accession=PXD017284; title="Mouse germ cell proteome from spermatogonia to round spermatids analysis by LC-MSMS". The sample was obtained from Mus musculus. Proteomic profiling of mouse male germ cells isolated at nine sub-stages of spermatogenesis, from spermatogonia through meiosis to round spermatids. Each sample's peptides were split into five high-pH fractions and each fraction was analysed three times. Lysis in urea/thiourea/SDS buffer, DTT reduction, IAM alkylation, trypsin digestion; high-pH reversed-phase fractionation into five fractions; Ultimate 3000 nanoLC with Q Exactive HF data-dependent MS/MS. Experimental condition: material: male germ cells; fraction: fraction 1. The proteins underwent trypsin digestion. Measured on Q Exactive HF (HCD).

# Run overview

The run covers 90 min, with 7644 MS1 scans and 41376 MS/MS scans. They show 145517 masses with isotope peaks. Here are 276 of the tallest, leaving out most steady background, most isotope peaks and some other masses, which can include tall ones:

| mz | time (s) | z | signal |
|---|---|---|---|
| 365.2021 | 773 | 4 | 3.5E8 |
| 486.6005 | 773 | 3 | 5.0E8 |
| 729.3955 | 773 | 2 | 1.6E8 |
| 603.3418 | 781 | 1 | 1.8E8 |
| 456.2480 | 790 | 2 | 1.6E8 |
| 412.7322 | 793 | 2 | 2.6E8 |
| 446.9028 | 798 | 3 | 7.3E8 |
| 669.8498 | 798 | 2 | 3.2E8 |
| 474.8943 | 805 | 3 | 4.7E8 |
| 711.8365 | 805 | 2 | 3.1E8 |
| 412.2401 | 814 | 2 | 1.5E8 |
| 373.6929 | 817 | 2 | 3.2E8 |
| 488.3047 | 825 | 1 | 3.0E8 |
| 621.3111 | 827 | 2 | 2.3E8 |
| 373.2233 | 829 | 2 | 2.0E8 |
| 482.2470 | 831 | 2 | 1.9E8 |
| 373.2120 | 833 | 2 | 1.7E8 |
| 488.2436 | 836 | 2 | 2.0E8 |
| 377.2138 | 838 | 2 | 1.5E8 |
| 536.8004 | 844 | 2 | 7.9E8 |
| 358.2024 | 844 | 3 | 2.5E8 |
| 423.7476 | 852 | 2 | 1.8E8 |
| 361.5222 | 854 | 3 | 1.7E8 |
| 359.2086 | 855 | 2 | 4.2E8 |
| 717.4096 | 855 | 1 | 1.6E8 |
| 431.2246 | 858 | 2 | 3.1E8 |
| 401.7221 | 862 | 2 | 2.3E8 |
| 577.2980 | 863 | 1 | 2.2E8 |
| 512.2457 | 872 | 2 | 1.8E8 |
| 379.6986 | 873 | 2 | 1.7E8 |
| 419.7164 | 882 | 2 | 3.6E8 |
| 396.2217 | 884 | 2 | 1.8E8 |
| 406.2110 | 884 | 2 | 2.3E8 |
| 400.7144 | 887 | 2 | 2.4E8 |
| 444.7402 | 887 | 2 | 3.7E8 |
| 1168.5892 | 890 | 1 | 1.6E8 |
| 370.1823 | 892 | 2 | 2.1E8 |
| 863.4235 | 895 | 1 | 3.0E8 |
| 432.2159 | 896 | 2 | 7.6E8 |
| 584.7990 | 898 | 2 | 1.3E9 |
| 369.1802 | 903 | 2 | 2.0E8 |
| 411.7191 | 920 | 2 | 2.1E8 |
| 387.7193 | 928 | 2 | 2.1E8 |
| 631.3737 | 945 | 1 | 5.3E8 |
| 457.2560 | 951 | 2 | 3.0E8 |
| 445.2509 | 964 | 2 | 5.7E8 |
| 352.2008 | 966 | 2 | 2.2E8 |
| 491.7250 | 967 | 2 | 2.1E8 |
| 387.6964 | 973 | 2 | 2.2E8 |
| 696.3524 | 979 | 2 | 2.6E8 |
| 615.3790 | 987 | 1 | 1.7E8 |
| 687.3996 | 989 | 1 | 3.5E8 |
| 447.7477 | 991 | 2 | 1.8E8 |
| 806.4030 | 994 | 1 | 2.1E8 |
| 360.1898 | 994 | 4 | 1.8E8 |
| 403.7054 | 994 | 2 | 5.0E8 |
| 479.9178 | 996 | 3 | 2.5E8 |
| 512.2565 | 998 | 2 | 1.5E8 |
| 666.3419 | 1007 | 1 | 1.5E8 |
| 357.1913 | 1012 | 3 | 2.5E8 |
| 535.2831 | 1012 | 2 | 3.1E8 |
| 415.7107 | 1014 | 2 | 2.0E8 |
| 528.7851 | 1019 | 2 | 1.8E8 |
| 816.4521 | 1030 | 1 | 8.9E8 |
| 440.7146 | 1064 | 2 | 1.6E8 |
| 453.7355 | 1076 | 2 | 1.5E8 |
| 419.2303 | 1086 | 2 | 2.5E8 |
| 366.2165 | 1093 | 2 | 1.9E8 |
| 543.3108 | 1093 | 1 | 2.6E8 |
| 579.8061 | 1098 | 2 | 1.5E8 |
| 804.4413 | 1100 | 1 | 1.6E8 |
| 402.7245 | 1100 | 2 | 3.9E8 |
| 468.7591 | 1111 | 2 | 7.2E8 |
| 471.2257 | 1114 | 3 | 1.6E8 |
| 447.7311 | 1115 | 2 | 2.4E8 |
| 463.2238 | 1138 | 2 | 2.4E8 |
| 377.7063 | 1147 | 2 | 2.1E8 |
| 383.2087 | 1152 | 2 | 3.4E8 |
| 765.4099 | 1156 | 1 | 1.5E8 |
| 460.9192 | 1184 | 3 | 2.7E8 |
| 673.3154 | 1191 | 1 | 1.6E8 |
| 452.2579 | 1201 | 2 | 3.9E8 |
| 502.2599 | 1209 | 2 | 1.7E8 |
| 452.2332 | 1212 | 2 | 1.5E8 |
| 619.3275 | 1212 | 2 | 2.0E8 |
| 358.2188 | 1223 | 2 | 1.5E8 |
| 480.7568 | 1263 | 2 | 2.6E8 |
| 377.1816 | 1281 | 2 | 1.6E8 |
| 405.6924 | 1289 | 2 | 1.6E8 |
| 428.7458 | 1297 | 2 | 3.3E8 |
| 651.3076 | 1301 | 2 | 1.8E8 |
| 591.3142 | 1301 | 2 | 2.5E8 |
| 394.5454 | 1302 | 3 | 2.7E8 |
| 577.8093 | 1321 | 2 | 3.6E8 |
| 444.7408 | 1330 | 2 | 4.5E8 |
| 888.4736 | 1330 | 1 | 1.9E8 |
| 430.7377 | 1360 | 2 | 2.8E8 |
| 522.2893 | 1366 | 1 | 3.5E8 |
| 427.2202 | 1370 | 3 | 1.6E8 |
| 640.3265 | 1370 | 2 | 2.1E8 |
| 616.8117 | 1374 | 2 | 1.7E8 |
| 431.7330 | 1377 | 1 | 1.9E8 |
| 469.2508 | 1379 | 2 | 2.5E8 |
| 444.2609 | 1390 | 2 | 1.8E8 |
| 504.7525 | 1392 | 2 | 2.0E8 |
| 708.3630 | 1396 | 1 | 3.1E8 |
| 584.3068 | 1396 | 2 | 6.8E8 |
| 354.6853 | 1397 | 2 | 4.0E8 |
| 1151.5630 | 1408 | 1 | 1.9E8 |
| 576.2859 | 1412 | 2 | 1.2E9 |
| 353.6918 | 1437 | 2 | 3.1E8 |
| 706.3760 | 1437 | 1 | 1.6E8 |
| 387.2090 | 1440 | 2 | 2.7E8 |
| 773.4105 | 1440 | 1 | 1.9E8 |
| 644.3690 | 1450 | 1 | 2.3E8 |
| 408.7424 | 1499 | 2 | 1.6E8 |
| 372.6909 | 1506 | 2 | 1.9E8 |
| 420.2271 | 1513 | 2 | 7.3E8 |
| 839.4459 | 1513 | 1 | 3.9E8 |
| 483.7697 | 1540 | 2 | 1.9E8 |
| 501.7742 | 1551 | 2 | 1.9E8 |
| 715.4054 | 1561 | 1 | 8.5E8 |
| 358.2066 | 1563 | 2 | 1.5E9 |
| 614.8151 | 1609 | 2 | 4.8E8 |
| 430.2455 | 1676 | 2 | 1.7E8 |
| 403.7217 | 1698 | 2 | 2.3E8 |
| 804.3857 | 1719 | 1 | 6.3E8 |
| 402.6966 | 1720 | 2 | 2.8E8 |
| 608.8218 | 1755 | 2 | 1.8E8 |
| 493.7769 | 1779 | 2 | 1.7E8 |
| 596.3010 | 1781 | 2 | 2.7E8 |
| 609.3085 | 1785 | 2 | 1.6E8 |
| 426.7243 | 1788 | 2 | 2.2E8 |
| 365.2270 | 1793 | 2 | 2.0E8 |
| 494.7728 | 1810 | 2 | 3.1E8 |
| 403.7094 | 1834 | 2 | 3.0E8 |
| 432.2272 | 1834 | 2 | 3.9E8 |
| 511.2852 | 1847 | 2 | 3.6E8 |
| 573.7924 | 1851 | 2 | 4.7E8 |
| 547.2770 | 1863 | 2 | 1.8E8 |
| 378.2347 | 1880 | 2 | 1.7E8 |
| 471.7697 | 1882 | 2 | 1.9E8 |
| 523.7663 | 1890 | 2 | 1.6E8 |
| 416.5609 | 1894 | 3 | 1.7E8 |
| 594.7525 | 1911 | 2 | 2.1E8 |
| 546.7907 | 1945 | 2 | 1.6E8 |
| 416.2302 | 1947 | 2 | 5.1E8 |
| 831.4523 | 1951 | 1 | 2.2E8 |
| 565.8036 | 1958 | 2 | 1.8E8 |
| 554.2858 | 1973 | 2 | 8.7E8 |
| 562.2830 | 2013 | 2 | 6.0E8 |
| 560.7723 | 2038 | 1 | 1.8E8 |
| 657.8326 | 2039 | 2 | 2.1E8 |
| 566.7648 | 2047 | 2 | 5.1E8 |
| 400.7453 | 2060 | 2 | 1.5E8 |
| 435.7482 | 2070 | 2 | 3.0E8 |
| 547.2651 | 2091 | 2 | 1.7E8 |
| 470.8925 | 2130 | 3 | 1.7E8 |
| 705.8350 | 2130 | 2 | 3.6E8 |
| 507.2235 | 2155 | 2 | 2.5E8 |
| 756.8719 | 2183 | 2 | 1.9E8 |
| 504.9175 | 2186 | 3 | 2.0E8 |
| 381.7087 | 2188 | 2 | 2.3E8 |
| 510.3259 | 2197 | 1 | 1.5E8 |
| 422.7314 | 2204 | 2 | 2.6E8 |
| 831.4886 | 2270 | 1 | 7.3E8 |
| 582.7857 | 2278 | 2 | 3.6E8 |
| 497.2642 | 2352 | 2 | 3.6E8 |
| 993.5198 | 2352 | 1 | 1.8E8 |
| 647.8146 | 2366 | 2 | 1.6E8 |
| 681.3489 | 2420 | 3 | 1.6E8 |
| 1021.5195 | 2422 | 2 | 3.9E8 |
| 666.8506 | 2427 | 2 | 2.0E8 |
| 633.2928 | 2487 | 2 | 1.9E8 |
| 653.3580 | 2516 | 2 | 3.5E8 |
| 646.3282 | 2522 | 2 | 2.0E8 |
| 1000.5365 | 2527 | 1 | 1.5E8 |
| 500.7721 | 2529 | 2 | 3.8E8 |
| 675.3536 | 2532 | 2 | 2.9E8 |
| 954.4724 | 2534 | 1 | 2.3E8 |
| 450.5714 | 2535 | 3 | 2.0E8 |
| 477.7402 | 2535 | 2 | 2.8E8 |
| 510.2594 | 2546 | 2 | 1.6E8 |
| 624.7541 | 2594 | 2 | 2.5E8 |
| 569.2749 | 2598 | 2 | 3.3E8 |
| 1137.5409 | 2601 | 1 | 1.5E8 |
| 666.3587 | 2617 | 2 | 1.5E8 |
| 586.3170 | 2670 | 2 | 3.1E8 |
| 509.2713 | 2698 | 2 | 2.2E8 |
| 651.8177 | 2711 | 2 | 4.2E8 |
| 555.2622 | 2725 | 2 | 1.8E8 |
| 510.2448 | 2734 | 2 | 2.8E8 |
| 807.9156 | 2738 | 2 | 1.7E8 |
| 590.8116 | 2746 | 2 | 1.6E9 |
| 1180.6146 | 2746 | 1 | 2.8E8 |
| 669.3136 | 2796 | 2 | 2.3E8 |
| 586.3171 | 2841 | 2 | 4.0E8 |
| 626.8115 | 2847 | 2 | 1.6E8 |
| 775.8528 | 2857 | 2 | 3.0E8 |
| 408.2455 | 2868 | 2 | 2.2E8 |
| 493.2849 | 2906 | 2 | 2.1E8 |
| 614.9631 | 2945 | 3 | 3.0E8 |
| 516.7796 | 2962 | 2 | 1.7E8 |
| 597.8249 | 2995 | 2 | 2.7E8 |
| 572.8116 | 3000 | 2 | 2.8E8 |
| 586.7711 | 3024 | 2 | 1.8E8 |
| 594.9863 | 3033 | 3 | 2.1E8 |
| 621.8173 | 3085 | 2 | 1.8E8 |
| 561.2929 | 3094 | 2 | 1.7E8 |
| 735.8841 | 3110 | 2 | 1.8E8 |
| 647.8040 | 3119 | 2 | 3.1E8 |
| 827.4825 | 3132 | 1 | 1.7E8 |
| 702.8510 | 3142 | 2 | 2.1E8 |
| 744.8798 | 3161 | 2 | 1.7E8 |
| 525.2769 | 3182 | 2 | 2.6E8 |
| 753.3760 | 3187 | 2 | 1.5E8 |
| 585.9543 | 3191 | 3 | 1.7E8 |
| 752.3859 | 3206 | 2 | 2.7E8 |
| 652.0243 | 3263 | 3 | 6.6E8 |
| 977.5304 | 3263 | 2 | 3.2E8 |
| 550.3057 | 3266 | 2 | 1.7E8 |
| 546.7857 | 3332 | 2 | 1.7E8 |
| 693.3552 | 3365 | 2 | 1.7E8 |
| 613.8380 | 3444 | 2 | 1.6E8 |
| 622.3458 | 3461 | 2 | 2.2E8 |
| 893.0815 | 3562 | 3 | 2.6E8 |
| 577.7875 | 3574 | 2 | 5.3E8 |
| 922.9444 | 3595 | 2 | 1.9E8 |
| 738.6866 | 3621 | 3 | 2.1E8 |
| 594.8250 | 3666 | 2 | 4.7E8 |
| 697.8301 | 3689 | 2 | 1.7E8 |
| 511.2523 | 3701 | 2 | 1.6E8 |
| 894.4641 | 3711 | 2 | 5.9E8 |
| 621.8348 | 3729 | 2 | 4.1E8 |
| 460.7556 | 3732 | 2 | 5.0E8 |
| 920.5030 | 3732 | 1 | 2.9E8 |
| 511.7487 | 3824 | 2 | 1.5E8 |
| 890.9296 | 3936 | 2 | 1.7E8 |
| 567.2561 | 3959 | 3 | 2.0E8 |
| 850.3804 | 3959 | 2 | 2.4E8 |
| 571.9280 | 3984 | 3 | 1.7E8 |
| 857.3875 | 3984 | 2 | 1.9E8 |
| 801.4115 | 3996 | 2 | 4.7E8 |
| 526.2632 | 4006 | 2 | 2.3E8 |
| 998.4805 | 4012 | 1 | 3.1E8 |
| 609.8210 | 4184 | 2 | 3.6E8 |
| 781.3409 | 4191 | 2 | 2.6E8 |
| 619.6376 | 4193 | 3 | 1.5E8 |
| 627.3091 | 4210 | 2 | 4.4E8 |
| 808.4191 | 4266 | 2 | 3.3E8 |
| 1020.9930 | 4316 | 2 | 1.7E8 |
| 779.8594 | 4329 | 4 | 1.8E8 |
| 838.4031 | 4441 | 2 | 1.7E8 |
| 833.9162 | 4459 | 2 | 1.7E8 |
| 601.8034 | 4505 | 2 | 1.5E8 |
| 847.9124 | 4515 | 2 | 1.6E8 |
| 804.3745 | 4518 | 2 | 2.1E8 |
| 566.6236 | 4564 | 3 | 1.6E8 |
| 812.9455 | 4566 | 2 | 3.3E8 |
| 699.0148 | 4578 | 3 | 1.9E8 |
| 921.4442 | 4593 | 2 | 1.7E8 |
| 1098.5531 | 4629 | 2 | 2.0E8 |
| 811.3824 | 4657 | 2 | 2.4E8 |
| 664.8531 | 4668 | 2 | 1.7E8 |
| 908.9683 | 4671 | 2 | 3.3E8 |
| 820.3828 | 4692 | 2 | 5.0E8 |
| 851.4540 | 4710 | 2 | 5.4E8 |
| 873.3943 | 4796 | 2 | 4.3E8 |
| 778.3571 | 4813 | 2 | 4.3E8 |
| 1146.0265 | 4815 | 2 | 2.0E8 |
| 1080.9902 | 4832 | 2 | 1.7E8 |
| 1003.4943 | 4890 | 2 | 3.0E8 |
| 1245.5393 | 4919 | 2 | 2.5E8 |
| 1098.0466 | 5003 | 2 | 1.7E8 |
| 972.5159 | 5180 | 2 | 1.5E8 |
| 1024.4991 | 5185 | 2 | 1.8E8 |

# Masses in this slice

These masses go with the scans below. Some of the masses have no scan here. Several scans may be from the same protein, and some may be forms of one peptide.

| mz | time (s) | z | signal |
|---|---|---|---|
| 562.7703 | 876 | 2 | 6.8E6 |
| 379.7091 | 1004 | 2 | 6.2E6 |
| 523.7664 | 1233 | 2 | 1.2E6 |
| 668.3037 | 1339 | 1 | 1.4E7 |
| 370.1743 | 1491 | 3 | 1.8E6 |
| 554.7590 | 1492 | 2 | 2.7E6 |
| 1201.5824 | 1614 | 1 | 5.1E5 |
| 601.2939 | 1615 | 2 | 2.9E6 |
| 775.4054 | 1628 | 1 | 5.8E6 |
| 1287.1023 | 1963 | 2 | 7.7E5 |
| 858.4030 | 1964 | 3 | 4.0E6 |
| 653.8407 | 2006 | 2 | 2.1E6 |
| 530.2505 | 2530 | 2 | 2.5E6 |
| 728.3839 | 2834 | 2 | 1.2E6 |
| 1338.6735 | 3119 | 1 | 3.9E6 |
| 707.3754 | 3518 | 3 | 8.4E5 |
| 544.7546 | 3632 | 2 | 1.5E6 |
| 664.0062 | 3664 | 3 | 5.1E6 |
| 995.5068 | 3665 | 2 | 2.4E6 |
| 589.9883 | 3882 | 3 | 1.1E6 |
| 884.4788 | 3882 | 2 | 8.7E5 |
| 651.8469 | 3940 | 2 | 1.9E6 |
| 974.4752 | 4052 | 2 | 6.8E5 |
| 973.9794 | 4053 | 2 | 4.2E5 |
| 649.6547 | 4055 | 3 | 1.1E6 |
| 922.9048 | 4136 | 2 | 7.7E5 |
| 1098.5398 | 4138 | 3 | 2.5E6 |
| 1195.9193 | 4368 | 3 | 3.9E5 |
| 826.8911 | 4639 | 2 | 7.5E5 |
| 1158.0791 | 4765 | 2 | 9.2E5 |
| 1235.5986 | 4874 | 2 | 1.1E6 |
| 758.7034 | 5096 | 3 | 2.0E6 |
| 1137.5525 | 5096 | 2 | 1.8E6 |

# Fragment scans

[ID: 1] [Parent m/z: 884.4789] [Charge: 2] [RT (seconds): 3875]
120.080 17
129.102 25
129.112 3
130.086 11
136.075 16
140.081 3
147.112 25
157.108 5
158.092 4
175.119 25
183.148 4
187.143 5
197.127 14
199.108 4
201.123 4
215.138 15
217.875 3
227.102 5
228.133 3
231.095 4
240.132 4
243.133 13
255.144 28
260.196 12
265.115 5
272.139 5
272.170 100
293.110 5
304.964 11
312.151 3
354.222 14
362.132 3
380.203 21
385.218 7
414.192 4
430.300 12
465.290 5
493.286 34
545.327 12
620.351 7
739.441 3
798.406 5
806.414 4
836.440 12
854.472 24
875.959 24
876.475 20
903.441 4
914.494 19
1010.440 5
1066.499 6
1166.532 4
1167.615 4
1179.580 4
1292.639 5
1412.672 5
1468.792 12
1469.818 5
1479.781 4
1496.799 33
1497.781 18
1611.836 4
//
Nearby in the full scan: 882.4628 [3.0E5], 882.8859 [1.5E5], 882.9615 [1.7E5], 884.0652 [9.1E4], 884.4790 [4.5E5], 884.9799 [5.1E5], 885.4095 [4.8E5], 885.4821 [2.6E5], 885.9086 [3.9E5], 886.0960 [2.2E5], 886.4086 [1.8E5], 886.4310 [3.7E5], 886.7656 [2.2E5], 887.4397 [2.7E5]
Sequences that fit:
1. RVELLQDELALSEPR, confident
Protein: Protein phosphatase 1 regulatory subunit 21 (Ppp1r21, Q3TDD9)
Labelled peaks: 129.11 a1; 157.11 y1-H2O; 158.09 y1-NH3; 175.12 y1; 255.14 y2-NH3; 272.17 y2; 385.22 b3; 739.44 b6; 854.47 b7; 875.96 precursor-NH3^2; 914.49 y8; 1167.62 b10; 1468.79 a13; 1479.78 b13-NH3; 1496.80 b13; 1611.84 y14

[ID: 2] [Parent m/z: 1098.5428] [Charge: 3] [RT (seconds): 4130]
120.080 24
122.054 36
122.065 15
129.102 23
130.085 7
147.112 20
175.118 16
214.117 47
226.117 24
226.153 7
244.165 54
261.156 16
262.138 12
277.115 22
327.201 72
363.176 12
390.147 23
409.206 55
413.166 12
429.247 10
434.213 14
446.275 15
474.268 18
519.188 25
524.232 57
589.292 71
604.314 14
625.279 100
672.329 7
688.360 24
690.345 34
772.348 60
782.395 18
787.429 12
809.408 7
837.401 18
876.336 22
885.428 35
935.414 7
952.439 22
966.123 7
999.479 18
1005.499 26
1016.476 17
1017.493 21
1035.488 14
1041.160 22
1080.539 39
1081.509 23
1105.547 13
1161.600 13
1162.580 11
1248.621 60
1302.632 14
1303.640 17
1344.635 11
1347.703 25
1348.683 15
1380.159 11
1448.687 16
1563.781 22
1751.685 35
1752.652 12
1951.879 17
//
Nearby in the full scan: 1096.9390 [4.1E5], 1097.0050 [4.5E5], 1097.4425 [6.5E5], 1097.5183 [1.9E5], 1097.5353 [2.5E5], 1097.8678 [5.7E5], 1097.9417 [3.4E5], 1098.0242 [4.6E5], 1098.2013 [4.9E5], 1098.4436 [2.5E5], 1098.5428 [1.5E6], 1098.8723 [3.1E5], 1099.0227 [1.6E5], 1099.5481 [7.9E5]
Sequences that fit:
1. VAPQHASADEVVVSEAESHVSGVSMVVPSTER with an M+3 precursor, probable
Protein: Deoxynucleotidyltransferase terminal-interacting protein 2 (Dnttip2, Q8R2M2)
Labelled peaks: 175.12 y1; 589.29 y5; 604.31 b6; 688.36 y6; 787.43 y7; 1005.50 y9; 1035.49 y20-NH3^2; 1161.60 y11; 1248.62 y12; 1303.64 b13; 1347.70 y13

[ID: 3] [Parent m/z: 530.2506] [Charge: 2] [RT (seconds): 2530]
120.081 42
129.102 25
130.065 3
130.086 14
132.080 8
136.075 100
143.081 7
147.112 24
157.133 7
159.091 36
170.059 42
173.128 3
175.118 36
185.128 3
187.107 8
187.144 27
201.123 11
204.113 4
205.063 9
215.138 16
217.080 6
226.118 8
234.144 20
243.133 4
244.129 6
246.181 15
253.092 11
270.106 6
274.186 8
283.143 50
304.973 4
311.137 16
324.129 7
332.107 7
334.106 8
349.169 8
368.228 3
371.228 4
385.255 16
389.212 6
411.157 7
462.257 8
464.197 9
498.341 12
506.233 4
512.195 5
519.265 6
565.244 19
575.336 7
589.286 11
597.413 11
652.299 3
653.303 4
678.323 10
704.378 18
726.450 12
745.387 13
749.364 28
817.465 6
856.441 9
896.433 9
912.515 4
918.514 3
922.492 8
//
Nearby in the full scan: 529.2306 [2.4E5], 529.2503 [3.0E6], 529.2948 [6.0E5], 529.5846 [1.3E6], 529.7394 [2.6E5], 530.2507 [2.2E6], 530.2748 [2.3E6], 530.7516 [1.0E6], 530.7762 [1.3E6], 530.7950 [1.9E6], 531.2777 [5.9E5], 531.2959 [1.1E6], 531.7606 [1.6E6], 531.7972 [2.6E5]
Sequences that fit:
1. YFALTDDSK, confident
Protein: tRNA (guanine-N(7)-)-methyltransferase non-catalytic subunit WDR4 (Wdr4, Q9EP82)
Labelled peaks: 120.08 imm. F; 129.10 y1-H2O; 130.09 y1-NH3; 136.08 imm. Y; 147.11 y1; 157.13 internal-AL-CO; 185.13 internal-AL; 187.14 internal-LT-CO; 215.14 internal-LT; 217.08 internal-TD; 234.14 y2; 283.14 a2; 311.14 b2; 332.11 internal-TDD; 349.17 y3; 464.20 y4; 565.24 y5; 678.32 y6; 749.36 y7; 896.43 y8

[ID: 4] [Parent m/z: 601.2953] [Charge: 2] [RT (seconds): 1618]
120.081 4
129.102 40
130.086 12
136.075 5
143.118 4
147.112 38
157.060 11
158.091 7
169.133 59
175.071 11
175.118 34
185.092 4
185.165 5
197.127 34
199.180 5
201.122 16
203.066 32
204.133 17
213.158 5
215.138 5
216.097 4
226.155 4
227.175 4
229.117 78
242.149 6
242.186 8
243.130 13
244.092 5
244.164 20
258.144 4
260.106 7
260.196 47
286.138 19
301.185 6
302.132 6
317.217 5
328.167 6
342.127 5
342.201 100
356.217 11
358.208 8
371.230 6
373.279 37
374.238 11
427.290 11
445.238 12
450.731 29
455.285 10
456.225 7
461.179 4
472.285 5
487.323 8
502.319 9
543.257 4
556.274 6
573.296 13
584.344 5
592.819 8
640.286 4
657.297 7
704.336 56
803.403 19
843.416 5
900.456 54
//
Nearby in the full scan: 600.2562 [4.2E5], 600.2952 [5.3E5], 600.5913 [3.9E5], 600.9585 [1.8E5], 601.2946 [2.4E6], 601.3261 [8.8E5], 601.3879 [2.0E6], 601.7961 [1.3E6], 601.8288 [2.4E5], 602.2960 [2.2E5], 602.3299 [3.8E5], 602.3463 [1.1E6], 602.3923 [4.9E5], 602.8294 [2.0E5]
Sequences that fit:
1. SDVPVMQSNPK, confident
Protein: U3 small nucleolar RNA-associated protein 14 homolog A (Utp14a, Q640M1)
Labelled peaks: 129.10 y1-H2O; 130.09 y1-NH3; 147.11 y1; 175.07 a2; 203.07 b2; 226.16 y2-H2O; 244.16 y2; 302.13 b3; 328.17 internal-PVM; 358.21 y3; 445.24 y4; 450.73 y8^2; 456.23 internal-PVMQ; 461.18 internal-MQSN; 543.26 internal-PVMQS; 556.27 y5-NH3; 573.30 y5; 657.30 internal-PVMQSN; 704.34 y6; 803.40 y7; 900.46 y8

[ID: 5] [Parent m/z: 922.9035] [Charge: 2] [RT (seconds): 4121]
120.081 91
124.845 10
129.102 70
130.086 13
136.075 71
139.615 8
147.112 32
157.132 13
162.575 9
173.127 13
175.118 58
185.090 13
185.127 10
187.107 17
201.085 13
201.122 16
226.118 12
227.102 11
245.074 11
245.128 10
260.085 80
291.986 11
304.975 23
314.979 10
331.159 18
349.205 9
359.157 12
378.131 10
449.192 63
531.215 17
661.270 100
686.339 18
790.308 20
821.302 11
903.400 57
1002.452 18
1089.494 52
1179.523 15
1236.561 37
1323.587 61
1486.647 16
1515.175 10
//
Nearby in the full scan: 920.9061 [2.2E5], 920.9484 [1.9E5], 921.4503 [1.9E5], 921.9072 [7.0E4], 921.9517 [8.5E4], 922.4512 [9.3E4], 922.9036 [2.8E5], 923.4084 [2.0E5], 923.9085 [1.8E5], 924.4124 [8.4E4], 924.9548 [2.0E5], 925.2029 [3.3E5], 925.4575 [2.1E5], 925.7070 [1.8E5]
Sequences that fit:
1. SGDVYSFSVLEPDGC[Carbamidomethyl]GR, confident
Protein: tRNA (guanine-N(7)-)-methyltransferase non-catalytic subunit WDR4 (Wdr4, Q9EP82)
Labelled peaks: 120.08 imm. F; 136.08 imm. Y; 175.12 y1; 187.11 internal-SV; 227.10 internal-EP; 260.09 b3; 331.16 a4; 359.16 b4; 449.19 y4; 661.27 y6; 790.31 y7; 903.40 y8; 1002.45 y9; 1089.49 y10; 1236.56 y11; 1323.59 y12; 1486.65 y13

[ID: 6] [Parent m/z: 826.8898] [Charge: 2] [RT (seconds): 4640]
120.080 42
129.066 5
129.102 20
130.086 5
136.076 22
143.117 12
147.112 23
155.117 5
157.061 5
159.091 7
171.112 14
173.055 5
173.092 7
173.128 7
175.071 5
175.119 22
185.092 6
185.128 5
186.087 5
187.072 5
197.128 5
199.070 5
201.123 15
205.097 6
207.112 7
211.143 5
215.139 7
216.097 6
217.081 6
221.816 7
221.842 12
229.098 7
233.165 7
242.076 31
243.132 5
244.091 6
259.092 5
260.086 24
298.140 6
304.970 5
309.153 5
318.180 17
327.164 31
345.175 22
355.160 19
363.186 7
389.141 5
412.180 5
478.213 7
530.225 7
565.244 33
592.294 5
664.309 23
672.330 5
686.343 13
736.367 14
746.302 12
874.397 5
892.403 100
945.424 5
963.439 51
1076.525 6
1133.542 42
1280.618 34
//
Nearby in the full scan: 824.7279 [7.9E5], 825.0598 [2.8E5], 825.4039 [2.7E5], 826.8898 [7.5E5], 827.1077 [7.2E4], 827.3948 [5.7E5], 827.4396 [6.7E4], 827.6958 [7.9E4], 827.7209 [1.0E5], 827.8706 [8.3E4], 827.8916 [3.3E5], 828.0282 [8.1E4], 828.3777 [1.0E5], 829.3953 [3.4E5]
Sequences that fit:
1. GN[Deamidated]SIFGLAPMVSDTDK, confident
Protein: Alkaline phosphatase, tissue-nonspecific isozyme (Alpl, P09242)
Labelled peaks: 120.08 imm. F; 129.10 y1-H2O; 130.09 y1-NH3; 143.12 internal-GL-CO; 147.11 y1; 171.11 internal-GL; 173.06 b2; 173.13 internal-SI-CO; 185.13 internal-LA; 199.07 internal-DT-H2O; 201.12 internal-SI; 205.10 internal-FG; 217.08 internal-DT; 229.10 internal-PM; 242.08 b3-H2O; 260.09 b3; 318.18 internal-IFG; 345.18 y3-H2O; 355.16 b4-H2O; 363.19 y3; 478.21 y4; 530.23 internal-PMVSD; 565.24 y5; 664.31 y6; 672.33 b7-H2O; 874.40 y8-H2O; 892.40 y8; 945.42 y9-H2O; 963.44 y9; 1076.53 y10; 1133.54 y11; 1280.62 y12

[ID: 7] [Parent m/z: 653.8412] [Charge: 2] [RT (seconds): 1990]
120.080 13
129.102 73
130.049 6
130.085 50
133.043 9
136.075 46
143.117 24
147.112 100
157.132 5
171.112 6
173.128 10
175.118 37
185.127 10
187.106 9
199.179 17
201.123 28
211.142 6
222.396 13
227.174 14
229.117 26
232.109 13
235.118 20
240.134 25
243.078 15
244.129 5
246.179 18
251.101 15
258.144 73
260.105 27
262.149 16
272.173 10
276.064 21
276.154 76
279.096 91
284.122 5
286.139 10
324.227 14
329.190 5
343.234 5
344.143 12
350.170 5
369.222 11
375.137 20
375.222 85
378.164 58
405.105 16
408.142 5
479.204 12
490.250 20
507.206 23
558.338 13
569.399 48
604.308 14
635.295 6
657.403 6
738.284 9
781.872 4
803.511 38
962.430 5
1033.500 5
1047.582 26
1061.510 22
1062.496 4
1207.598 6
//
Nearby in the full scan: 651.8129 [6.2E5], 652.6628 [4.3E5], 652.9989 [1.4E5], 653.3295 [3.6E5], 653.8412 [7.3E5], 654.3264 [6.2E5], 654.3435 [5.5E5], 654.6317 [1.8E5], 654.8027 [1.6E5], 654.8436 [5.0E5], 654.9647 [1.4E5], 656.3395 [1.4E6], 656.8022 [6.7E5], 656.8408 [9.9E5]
Sequences that fit:
1. VC[Carbamidomethyl]DEPHPLLVK, confident
Protein: Replication factor C subunit 2 (Rfc2, Q9WUK4)
Labelled peaks: 129.10 y1-H2O; 130.09 y1-NH3; 133.04 imm. C(cam); 147.11 y1; 232.11 a2; 246.18 y2; 260.11 b2; 324.23 internal-PLL; 405.11 internal-C[Carbamidomethyl]DE; 558.34 internal-PHPLL; 569.40 y5; 604.31 y10^2; 657.40 internal-PHPLLV; 738.28 b6; 803.51 y7; 1047.58 y9; 1061.51 b9; 1207.60 y10

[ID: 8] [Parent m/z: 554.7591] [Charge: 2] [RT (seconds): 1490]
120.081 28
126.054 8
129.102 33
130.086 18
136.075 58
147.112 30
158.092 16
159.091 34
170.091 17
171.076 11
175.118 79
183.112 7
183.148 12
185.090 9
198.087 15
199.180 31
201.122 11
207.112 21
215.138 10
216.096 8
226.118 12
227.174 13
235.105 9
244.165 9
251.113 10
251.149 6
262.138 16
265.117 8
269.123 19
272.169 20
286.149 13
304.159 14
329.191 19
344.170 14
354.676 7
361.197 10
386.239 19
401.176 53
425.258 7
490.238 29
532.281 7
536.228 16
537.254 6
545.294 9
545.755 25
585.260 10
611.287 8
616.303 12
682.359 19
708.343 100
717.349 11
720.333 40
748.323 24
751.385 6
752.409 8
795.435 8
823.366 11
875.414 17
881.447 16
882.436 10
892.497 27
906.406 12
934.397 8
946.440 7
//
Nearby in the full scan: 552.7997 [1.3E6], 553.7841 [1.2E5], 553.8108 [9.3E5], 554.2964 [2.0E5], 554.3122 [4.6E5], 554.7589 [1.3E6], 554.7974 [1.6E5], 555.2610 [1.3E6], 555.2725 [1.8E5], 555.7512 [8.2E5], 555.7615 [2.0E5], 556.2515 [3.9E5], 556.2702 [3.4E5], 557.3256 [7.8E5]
Sequences that fit:
1. ERDPSYWR, confident
Protein: Alkaline phosphatase, tissue-nonspecific isozyme (Alpl, P09242)
Labelled peaks: 136.08 imm. Y; 158.09 y1-NH3; 159.09 imm. W; 175.12 y1; 185.09 internal-PS; 269.12 b2-NH3; 286.15 b2; 344.17 y2-NH3; 354.68 y5^2; 361.20 y2; 401.18 b3; 490.24 y7^2; 545.76 precursor-H2O^2; 585.26 b5; 611.29 y4; 708.34 y5; 748.32 b6; 823.37 y6; 906.41 a7; 934.40 b7

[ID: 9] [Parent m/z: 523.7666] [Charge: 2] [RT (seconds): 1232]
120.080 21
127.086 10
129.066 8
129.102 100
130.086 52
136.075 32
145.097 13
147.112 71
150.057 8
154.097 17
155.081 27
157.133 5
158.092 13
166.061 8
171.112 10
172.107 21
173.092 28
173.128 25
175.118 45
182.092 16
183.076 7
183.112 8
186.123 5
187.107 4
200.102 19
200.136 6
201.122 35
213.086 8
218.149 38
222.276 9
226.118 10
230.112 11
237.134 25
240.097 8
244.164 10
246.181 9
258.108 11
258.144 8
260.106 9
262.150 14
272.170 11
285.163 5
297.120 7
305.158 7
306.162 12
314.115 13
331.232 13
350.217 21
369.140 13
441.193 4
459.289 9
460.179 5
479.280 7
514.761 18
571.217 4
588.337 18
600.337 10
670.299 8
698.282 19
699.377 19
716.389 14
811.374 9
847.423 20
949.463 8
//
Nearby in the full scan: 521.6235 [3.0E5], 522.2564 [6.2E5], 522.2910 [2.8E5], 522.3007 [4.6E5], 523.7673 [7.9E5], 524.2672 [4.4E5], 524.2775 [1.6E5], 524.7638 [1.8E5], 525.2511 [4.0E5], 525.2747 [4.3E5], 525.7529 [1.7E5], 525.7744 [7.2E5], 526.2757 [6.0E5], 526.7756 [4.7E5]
Sequences that fit:
1. QAMQEQLAK, confident
Protein: U3 small nucleolar RNA-associated protein 14 homolog A (Utp14a, Q640M1)
Labelled peaks: 129.10 y1-H2O; 130.09 y1-NH3; 147.11 y1; 172.11 a2; 182.09 b2-H2O; 183.08 b2-NH3; 200.10 b2; 200.14 y2-H2O; 201.12 y2-NH3; 218.15 y2; 314.12 b3-NH3; 331.23 y3; 441.19 b4-H2O; 459.29 y4; 514.76 precursor-H2O^2; 571.22 b5-NH3; 588.34 y5; 698.28 b6-H2O; 716.39 y6; 811.37 b7-H2O; 847.42 y7

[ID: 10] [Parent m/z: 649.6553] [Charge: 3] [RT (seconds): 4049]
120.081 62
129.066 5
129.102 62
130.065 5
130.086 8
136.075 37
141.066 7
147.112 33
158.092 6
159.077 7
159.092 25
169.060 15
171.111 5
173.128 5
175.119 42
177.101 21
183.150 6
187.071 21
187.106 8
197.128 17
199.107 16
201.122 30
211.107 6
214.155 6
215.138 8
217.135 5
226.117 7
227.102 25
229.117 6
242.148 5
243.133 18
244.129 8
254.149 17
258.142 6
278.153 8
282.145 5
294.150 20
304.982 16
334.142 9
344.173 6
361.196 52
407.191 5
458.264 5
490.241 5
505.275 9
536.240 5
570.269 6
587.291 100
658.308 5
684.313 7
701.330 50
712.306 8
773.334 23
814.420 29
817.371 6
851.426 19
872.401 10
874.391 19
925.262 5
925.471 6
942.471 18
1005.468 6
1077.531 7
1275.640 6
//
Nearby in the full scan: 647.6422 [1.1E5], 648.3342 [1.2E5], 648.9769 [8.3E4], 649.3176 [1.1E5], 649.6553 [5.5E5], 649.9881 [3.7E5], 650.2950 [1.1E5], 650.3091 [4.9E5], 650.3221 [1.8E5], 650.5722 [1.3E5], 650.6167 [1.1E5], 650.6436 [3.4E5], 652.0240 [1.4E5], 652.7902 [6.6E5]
Sequences that fit:
1. EGLEDKYGLQLNPEWR, confident
Protein: PIH1 domain-containing protein 1 (Pih1d1, Q9CQJ2)
Labelled peaks: 136.08 imm. Y; 158.09 y1-NH3; 159.08 a2; 159.09 imm. W; 169.06 b2-H2O; 171.11 internal-GL; 175.12 y1; 187.07 b2; 199.11 internal-PE-CO; 214.16 internal-LQ-CO; 215.14 internal-LE-CO; 227.10 internal-PE; 242.15 internal-LQ; 243.13 internal-LE; 244.13 internal-DK; 282.15 b3-H2O; 294.15 y4^2; 344.17 y2-NH3; 361.20 y2; 407.19 internal-DKY; 490.24 y3; 570.27 y4-NH3; 587.29 y4; 684.31 y5-NH3; 701.33 y5; 814.42 y6; 817.37 b7-H2O; 874.39 b8-H2O; 942.47 y7; 1275.64 y10

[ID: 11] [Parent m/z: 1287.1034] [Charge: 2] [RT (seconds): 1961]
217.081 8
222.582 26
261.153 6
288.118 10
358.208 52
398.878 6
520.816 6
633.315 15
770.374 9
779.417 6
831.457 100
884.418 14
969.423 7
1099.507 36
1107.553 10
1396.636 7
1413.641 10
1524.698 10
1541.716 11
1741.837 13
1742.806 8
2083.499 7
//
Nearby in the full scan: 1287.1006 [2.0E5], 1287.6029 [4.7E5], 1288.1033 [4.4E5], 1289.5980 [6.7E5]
Sequences that fit:
1. SLSEAQDTSLQQSVSQNHSSTPNK, probable
Protein: Deoxynucleotidyltransferase terminal-interacting protein 2 (Dnttip2, Q8R2M2)
Labelled peaks: 217.08 internal-SE; 261.15 y2; 288.12 internal-SEA; 358.21 y3; 633.32 y6; 770.37 y7; 884.42 y8; 1099.51 y10; 1396.64 y13-NH3; 1524.70 y14-NH3; 1541.72 y14; 1741.84 y16

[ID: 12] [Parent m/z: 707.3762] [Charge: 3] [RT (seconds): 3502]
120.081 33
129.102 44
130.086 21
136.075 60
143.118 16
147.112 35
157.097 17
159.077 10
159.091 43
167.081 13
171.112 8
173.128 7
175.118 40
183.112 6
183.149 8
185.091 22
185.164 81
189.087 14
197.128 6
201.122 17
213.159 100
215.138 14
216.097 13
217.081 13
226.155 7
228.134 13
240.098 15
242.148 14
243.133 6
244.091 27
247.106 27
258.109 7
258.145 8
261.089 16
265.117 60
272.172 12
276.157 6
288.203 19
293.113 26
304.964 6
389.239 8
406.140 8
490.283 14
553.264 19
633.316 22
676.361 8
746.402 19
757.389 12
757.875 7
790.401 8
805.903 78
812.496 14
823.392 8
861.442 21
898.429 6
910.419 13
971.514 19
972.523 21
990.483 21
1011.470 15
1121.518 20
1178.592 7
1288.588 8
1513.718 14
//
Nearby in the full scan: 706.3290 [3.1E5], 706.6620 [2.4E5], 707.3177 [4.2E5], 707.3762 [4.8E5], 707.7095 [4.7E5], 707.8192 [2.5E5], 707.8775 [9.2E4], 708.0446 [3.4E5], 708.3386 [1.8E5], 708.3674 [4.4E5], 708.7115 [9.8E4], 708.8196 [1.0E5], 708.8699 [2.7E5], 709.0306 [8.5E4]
Sequences that fit:
1. VIIPSPPKDDSPQLSEELR, confident
Protein: Zinc finger protein 462 (Znf462, B1AWL2)
Labelled peaks: 175.12 y1; 185.16 a2; 213.16 b2; 288.20 y2; 553.26 internal-PPKDD; 633.32 y5; 746.40 y6; 805.90 y14^2; 971.51 y8; 972.52 y8+i; 1288.59 y11

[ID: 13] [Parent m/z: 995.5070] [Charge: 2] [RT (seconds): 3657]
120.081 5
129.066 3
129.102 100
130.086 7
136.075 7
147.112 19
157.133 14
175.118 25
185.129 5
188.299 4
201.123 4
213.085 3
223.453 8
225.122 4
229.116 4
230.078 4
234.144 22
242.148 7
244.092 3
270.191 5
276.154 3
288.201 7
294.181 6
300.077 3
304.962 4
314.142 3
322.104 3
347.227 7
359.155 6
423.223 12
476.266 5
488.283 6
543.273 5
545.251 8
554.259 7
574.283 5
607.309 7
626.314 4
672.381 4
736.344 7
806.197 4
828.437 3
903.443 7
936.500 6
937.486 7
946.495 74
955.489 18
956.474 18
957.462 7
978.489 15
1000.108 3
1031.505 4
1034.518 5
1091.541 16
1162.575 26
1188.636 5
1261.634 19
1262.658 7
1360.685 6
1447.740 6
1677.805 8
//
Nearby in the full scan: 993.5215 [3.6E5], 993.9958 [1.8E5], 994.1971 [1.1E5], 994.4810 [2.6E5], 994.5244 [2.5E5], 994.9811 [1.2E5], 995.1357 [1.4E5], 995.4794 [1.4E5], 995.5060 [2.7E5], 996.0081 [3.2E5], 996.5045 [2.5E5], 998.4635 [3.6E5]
Sequences that fit:
1. AIKN[Deamidated]DSVVAGGGAIEMELSK, probable
Protein: T-complex protein 1 subunit eta (Cct7, P80313)
Labelled peaks: 129.10 y1-H2O; 130.09 y1-NH3; 147.11 y1; 157.13 a2; 185.13 b2; 234.14 y2; 242.15 internal-GAI; 347.23 y3; 359.16 internal-KN[Deamidated]D; 476.27 y4; 543.27 b5; 607.31 y5; 736.34 y6; 828.44 b8; 903.44 y18^2; 1034.52 y10; 1091.54 y11; 1162.58 y12; 1261.63 y13; 1360.69 y14; 1447.74 y15; 1677.81 y17

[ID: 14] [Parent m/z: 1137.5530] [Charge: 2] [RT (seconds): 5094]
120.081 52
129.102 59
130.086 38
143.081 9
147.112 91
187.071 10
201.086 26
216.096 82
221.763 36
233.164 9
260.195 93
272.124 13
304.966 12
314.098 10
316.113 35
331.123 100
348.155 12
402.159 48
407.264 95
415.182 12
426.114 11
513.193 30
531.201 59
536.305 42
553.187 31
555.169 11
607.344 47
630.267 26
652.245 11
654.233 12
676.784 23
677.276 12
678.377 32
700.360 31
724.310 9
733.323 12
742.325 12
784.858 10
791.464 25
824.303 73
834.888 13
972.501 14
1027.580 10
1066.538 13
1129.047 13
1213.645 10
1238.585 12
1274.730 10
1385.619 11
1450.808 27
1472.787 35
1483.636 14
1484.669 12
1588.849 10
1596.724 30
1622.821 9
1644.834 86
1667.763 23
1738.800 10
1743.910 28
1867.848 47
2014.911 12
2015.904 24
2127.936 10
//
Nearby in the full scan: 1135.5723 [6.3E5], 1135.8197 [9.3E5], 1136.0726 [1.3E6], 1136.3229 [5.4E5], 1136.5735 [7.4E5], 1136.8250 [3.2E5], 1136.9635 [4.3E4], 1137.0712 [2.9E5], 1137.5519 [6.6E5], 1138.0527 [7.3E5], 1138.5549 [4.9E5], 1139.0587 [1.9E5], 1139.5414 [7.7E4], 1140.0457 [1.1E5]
Sequences that fit:
1. SQDAEVGDGTTSVTLLAAEFLK with a sodium ion in place of a proton (+21.982 Da); the site is not settled, probable
Protein: T-complex protein 1 subunit eta (Cct7, P80313)
Labelled peaks: 120.08 imm. F; 129.10 y1-H2O; 130.09 y1-NH3; 143.08 internal-AA; 147.11 y1; 187.07 internal-DA; 201.09 internal-AE; 216.10 b2; 260.20 y2; 272.12 internal-AAE; 314.10 b3-NH3; 316.11 internal-DAE; 331.12 b3; 348.16 internal-AEF; 402.16 b4; 407.26 y3; 415.18 internal-DAEV; 513.19 b5-H2O; 531.20 b5; 536.31 y4; 607.34 y5; 630.27 b6; 678.38 y6; 791.46 y7; 824.30 b8; 972.50 y19^2; 1129.05 precursor-NH3^2; 1274.73 y12-H2O; 1450.81 y14; 1483.64 b15; 1596.72 b16; 1644.83 y16; 1667.76 b17; 1738.80 b18; 1743.91 y17; 1867.85 b19; 2014.91 b20; 2015.90 b20+i

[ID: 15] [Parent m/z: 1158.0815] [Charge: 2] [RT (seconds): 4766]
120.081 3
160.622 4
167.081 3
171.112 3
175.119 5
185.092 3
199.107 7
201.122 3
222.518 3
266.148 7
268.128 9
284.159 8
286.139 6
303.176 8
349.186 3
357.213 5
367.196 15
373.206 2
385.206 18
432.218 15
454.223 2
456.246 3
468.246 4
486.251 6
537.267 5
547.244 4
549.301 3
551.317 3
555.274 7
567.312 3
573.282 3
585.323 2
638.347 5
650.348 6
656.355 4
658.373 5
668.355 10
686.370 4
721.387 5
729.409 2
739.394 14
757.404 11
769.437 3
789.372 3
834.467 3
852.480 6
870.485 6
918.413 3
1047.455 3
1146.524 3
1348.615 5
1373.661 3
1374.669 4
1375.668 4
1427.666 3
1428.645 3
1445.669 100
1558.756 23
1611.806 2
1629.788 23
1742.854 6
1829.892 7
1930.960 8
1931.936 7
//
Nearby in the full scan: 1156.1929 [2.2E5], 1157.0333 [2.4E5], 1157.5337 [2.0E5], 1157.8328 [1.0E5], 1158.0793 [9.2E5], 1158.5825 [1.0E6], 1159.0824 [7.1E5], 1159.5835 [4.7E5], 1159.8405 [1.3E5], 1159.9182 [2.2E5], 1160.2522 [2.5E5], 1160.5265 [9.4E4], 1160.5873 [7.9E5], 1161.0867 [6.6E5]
Sequences that fit:
1. TPSVTSLALPTTVEELEDEGAR, confident
Protein: U3 small nucleolar RNA-associated protein 14 homolog A (Utp14a, Q640M1)
Labelled peaks: 167.08 internal-PS-H2O; 171.11 a2; 175.12 y1; 185.09 internal-PS; 199.11 b2; 201.12 internal-VT; 266.15 internal-PSV-H2O; 268.13 b3-H2O; 284.16 internal-PSV; 286.14 b3; 303.18 y3; 357.21 a4; 367.20 b4-H2O; 373.21 internal-TSLA; 385.21 b4; 432.22 y4; 468.25 b5-H2O; 486.25 b5; 547.24 y5; 555.27 b6-H2O; 573.28 b6; 585.32 internal-PSVTSL; 658.37 a7; 668.36 b7-H2O; 686.37 b7; 729.41 a8; 739.39 b8-H2O; 757.40 b8; 789.37 y7; 852.48 b9-H2O; 870.49 b9; 918.41 y8; 1047.46 y9; 1146.52 y10; 1348.62 y12; 1427.67 y13-H2O; 1428.65 y13-NH3; 1445.67 y13; 1558.76 y14; 1629.79 y15; 1742.85 y16; 1829.89 y17; 1930.96 y18

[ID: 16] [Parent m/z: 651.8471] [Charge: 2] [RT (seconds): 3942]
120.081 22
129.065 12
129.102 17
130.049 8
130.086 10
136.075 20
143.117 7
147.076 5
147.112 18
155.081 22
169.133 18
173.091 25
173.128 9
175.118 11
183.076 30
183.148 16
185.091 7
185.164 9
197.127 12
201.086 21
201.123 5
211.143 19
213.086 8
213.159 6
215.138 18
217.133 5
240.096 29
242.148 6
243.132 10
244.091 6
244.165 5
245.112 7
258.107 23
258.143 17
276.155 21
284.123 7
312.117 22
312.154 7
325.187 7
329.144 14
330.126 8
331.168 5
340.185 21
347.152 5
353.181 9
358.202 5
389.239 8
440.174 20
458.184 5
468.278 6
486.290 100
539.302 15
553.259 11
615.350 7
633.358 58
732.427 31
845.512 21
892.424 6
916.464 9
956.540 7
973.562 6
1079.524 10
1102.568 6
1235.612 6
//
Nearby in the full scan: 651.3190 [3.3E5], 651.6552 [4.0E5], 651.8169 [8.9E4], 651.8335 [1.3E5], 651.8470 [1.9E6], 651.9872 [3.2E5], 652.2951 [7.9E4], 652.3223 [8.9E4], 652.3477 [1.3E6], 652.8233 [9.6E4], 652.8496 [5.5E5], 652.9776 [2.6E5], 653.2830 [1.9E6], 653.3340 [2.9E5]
Sequences that fit:
1. EAEQLVFPLEK, confident
Protein: U3 small nucleolar RNA-associated protein 14 homolog A (Utp14a, Q640M1)
Labelled peaks: 120.08 imm. F; 129.10 y1-H2O; 130.09 y1-NH3; 147.11 y1; 173.09 a2; 183.08 b2-H2O; 183.15 internal-PL-CO; 185.16 internal-LV-CO; 201.09 b2; 211.14 internal-PL; 213.16 internal-LV; 215.14 internal-LE-CO; 240.10 internal-EQ-H2O; 242.15 internal-QL; 243.13 internal-LE; 258.11 internal-EQ; 258.14 y2-H2O; 276.16 y2; 312.12 b3-H2O; 329.14 internal-AEQ; 330.13 b3; 340.19 internal-PLE; 358.20 y6-NH3^2; 389.24 y3; 440.17 b4-H2O; 458.18 b4; 468.28 y4-H2O; 486.29 y4; 553.26 b5-H2O; 615.35 y5-H2O; 633.36 y5; 732.43 y6; 845.51 y7; 956.54 y8-NH3; 973.56 y8

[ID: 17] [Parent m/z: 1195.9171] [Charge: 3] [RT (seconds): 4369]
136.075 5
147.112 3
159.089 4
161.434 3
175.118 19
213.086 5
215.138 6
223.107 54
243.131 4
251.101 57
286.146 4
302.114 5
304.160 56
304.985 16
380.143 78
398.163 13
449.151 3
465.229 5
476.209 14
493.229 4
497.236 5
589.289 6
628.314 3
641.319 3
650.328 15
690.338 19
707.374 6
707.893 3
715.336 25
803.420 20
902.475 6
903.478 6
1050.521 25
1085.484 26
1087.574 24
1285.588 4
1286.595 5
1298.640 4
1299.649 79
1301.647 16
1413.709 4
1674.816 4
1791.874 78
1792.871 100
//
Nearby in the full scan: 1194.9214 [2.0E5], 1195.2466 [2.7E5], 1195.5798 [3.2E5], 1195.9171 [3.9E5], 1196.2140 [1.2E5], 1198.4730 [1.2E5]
Sequences that fit: no confident match

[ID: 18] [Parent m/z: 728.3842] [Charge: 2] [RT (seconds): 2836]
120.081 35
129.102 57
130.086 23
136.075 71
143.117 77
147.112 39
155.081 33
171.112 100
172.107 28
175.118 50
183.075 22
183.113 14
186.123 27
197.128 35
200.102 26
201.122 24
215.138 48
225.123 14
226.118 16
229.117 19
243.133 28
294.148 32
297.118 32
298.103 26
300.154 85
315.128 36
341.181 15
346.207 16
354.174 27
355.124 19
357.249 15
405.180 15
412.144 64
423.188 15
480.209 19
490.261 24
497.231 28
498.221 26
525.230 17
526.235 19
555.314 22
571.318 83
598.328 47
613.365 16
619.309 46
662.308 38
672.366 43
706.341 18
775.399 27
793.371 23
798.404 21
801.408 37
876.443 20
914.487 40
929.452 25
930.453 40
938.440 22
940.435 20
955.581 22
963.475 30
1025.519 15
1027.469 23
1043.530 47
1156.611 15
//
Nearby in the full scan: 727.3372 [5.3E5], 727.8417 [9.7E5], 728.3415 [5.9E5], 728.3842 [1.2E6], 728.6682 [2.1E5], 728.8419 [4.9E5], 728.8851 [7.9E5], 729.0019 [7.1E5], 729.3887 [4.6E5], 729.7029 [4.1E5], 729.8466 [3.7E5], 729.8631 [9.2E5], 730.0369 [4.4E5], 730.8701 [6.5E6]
Sequences that fit:
1. AVEIEIETPQQAK, confident
Protein: DNA repair protein complementing XP-C cells homolog (Xpc, P51612)
Labelled peaks: 129.10 y1-H2O; 130.09 y1-NH3; 143.12 a2; 147.11 y1; 171.11 b2; 201.12 y2-NH3; 300.15 b3; 346.21 y3; 354.17 internal-PQQ; 571.32 y5; 672.37 y6; 801.41 y7; 914.49 y8; 1025.52 y9-H2O; 1043.53 y9; 1156.61 y10

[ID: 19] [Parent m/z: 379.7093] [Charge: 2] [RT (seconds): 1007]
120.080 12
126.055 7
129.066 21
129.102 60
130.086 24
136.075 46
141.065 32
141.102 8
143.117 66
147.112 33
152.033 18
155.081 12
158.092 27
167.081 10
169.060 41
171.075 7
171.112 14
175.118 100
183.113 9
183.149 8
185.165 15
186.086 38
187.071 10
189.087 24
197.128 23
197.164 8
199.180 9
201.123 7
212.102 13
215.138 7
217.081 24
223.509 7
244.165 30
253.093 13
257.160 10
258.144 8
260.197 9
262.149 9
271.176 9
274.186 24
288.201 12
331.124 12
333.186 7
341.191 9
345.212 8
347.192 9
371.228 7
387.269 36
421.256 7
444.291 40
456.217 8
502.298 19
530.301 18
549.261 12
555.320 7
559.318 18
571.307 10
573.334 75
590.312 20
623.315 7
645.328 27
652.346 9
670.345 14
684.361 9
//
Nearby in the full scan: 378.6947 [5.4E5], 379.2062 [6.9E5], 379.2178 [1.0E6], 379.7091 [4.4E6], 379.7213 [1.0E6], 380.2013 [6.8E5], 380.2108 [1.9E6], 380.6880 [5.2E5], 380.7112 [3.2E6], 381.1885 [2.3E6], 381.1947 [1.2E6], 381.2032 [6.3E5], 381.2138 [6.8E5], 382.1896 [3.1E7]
Sequences that fit:
1. GQEGLVR, likely
2. ANADVIR, unlikely
Labelled peaks, assuming the first: 158.09 a2; 169.06 b2-NH3; 175.12 y1; 186.09 b2; 257.16 y2-NH3; 274.19 y2; 387.27 y3; 444.29 y4; 555.32 y5-H2O; 573.33 y5; 684.36 y6-NH3

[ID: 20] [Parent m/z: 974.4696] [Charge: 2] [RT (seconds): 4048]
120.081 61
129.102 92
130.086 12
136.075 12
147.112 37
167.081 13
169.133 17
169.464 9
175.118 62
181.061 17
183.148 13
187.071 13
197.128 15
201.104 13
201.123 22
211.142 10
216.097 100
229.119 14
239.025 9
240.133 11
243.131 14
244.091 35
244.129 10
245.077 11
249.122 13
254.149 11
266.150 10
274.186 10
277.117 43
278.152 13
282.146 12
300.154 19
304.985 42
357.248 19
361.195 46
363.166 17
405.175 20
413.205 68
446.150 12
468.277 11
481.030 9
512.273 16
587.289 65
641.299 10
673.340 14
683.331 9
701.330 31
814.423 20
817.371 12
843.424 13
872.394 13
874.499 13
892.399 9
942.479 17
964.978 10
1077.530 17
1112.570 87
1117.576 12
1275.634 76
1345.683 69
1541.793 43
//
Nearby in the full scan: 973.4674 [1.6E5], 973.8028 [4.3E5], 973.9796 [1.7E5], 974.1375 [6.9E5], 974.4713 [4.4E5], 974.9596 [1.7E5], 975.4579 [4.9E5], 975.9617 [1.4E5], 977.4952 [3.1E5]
Sequences that fit:
1. EGLEDKYGLQLNPEWR with an M+1 precursor, probable
Protein: PIH1 domain-containing protein 1 (Pih1d1, Q9CQJ2)
Labelled peaks: 136.08 imm. Y; 175.12 y1; 187.07 b2; 282.15 b3-H2O; 300.15 b3; 361.20 y2; 587.29 y4; 683.33 y5-H2O; 701.33 y5; 814.42 y6; 817.37 b7-H2O; 892.40 b8; 942.48 y7; 964.98 precursor-H2O^2; 1112.57 y9; 1275.63 y10

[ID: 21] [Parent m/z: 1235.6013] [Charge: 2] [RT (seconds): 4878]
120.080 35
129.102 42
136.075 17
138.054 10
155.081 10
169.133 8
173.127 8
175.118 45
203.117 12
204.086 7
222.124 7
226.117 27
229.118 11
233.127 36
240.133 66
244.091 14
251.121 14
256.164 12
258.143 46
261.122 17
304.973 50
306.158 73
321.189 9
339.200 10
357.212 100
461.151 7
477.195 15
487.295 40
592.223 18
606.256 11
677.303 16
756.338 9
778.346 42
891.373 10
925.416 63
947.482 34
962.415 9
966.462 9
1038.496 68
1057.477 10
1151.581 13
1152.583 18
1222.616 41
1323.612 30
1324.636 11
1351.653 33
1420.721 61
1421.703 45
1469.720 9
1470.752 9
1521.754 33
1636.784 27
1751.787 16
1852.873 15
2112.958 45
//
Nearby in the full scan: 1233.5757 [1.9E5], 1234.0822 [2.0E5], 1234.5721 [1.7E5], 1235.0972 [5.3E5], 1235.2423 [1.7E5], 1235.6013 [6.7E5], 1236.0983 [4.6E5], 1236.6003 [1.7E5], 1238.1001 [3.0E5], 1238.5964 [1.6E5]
Sequences that fit:
1. EKVPYTDDGLEAIIFTAQGDMR with an M+1 precursor, confident
Protein: Replication factor C subunit 2 (Rfc2, Q9WUK4)
Labelled peaks: 120.08 imm. F; 136.08 imm. Y; 175.12 y1; 233.13 internal-PY-CO; 240.13 b2-H2O; 258.14 b2; 261.12 internal-PY; 306.16 y2; 339.20 b3-H2O; 357.21 b3; 477.20 internal-PYTD; 592.22 internal-PYTDD; 606.26 y5; 677.30 y6; 778.35 y7; 925.42 y8; 1038.50 y9; 1151.58 y10; 1152.58 y10+i; 1222.62 y11; 1351.65 y12; 1521.75 y14; 1636.78 y15; 1751.79 y16; 1852.87 y17; 2112.96 y19

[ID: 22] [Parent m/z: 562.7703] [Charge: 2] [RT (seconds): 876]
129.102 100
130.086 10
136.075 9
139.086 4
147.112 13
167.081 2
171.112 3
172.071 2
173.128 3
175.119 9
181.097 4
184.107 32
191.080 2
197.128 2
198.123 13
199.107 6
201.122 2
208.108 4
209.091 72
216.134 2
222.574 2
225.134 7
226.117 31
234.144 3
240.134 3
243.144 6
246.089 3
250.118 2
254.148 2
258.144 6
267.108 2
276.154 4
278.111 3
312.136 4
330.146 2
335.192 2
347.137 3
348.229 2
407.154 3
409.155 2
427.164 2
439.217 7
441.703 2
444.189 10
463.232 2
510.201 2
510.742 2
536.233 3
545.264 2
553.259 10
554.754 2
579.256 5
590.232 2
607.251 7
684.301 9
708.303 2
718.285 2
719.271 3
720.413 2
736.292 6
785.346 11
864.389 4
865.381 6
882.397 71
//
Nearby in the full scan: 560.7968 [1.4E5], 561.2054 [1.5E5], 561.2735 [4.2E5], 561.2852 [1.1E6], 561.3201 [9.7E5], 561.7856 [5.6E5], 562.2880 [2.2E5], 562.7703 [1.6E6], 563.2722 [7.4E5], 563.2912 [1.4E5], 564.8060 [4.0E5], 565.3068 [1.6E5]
Sequences that fit:
1. NKPTMNYEK, confident
Protein: GA-binding protein alpha chain (Gabpa, Q00422)
Labelled peaks: 129.10 y1-H2O; 130.09 y1-NH3; 136.08 imm. Y; 147.11 y1; 225.13 b2-H2O; 226.12 b2-NH3; 243.14 b2; 258.14 y2-H2O; 276.15 y2; 312.14 internal-PTM-H2O; 330.15 internal-PTM; 347.14 internal-TMN; 407.15 internal-NYE; 409.16 internal-MNY; 439.22 y3; 441.70 y7^2; 444.19 internal-PTMN; 510.20 internal-TMNY; 536.23 y4-NH3; 553.26 y4; 607.25 internal-PTMNY; 684.30 y5; 736.29 internal-PTMNYE; 785.35 y6; 864.39 y7-H2O; 865.38 y7-NH3; 882.40 y7

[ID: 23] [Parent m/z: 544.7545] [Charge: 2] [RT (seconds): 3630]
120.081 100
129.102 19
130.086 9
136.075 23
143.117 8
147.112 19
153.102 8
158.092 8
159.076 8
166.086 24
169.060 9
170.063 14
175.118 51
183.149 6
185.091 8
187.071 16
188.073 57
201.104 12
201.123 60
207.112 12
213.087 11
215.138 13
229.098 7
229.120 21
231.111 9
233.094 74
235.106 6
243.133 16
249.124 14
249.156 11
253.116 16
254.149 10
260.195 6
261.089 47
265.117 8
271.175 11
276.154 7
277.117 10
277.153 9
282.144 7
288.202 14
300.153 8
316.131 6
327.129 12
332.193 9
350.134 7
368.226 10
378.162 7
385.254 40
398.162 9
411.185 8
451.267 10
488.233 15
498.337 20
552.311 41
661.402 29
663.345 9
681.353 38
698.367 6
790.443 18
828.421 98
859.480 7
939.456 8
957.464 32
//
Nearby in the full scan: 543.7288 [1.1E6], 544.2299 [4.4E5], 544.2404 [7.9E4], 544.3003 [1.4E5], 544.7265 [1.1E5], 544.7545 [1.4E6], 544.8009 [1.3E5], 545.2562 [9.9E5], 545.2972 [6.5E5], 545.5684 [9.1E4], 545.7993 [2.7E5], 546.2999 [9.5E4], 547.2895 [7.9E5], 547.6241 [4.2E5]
Sequences that fit:
1. MEFETYLR, confident
Protein: DNA repair protein complementing XP-C cells homolog (Xpc, P51612)
Labelled peaks: 120.08 imm. F; 136.08 imm. Y; 158.09 y1-NH3; 175.12 y1; 233.09 a2; 249.12 internal-EF-CO; 249.16 internal-YL-CO; 261.09 b2; 265.12 internal-TY; 271.18 y2-NH3; 277.12 internal-EF; 277.15 internal-YL; 288.20 y2; 378.16 internal-FET; 451.27 y3; 552.31 y4; 663.35 y5-H2O; 681.35 y5; 828.42 y6; 939.46 y7-H2O; 957.46 y7

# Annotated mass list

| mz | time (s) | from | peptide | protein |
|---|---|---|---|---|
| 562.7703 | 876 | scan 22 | NKPTMNYEK | Gabpa |
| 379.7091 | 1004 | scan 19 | GQEGLVR (uncertain) | - |
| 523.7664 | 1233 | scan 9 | QAMQEQLAK | Utp14a |
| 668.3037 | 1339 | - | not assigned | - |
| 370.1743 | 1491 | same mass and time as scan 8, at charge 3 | ERDPSYWR | Alpl |
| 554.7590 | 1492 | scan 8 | ERDPSYWR | Alpl |
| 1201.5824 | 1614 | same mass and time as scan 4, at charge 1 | SDVPVMQSNPK | Utp14a |
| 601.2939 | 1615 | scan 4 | SDVPVMQSNPK | Utp14a |
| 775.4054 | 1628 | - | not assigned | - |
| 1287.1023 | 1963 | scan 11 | SLSEAQDTSLQQSVSQNHSSTPNK | Dnttip2 |
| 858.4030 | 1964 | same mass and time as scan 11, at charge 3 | SLSEAQDTSLQQSVSQNHSSTPNK | Dnttip2 |
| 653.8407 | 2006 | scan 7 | VC[Carbamidomethyl]DEPHPLLVK | Rfc2 |
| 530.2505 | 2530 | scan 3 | YFALTDDSK | Wdr4 |
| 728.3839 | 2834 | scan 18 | AVEIEIETPQQAK | Xpc |
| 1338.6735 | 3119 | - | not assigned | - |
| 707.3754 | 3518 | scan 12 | VIIPSPPKDDSPQLSEELR | Znf462 |
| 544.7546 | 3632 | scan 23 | MEFETYLR | Xpc |
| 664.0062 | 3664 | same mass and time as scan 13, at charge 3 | AIKN[Deamidated]DSVVAGGGAIEMELSK | Cct7 |
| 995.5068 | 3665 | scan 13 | AIKN[Deamidated]DSVVAGGGAIEMELSK | Cct7 |
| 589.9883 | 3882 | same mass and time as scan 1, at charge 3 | RVELLQDELALSEPR | Ppp1r21 |
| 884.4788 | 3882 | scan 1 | RVELLQDELALSEPR | Ppp1r21 |
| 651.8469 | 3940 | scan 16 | EAEQLVFPLEK | Utp14a |
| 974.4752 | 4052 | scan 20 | EGLEDKYGLQLNPEWR with an M+1 precursor | Pih1d1 |
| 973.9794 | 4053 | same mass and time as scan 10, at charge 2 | EGLEDKYGLQLNPEWR | Pih1d1 |
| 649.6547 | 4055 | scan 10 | EGLEDKYGLQLNPEWR | Pih1d1 |
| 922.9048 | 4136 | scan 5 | SGDVYSFSVLEPDGC[Carbamidomethyl]GR | Wdr4 |
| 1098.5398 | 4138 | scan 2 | VAPQHASADEVVVSEAESHVSGVSMVVPSTER with an M+3 precursor | Dnttip2 |
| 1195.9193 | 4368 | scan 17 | not assigned | - |
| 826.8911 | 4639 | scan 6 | GN[Deamidated]SIFGLAPMVSDTDK | Alpl |
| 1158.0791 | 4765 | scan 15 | TPSVTSLALPTTVEELEDEGAR | Utp14a |
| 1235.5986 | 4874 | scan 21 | EKVPYTDDGLEAIIFTAQGDMR with an M+1 precursor | Rfc2 |
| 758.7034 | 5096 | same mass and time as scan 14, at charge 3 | SQDAEVGDGTTSVTLLAAEFLK with a sodium ion in place of a proton (+21.982 Da); the site is not settled | Cct7 |
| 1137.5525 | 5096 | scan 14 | SQDAEVGDGTTSVTLLAAEFLK plus a sodium ion in place of a proton (+21.982 Da), site not determined | Cct7 |

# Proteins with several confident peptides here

- Scans 2 and 11: 2 peptides of Deoxynucleotidyltransferase terminal-interacting protein 2 (Dnttip2, Q8R2M2). These scans cover residues 120-151 and 322-345 of its 758 residues.
- Scans 3 and 5: 2 peptides of tRNA (guanine-N(7)-)-methyltransferase non-catalytic subunit WDR4 (Wdr4, Q9EP82). These scans cover residues 77-85 and 125-141 of its 413 residues.
- Scans 4, 9, 15 and 16: 4 peptides of U3 small nucleolar RNA-associated protein 14 homolog A (Utp14a, Q640M1). These scans cover residues 153-163, 321-329, 565-586 and 742-752 of its 767 residues.
- Scans 6 and 8: 2 peptides of Alkaline phosphatase, tissue-nonspecific isozyme (Alpl, P09242). These scans cover residues 23-30 and 392-407 of its 524 residues.
- Scans 7 and 21: 2 peptides of Replication factor C subunit 2 (Rfc2, Q9WUK4). These scans cover residues 204-225 and 249-259 of its 349 residues.
- Scans 13 and 14: 2 peptides of T-complex protein 1 subunit eta (Cct7, P80313). These scans cover residues 85-106 and 399-418 of its 544 residues.
- Scans 18 and 23: 2 peptides of DNA repair protein complementing XP-C cells homolog (Xpc, P51612). These scans cover residues 158-170 and 180-187 of its 930 residues.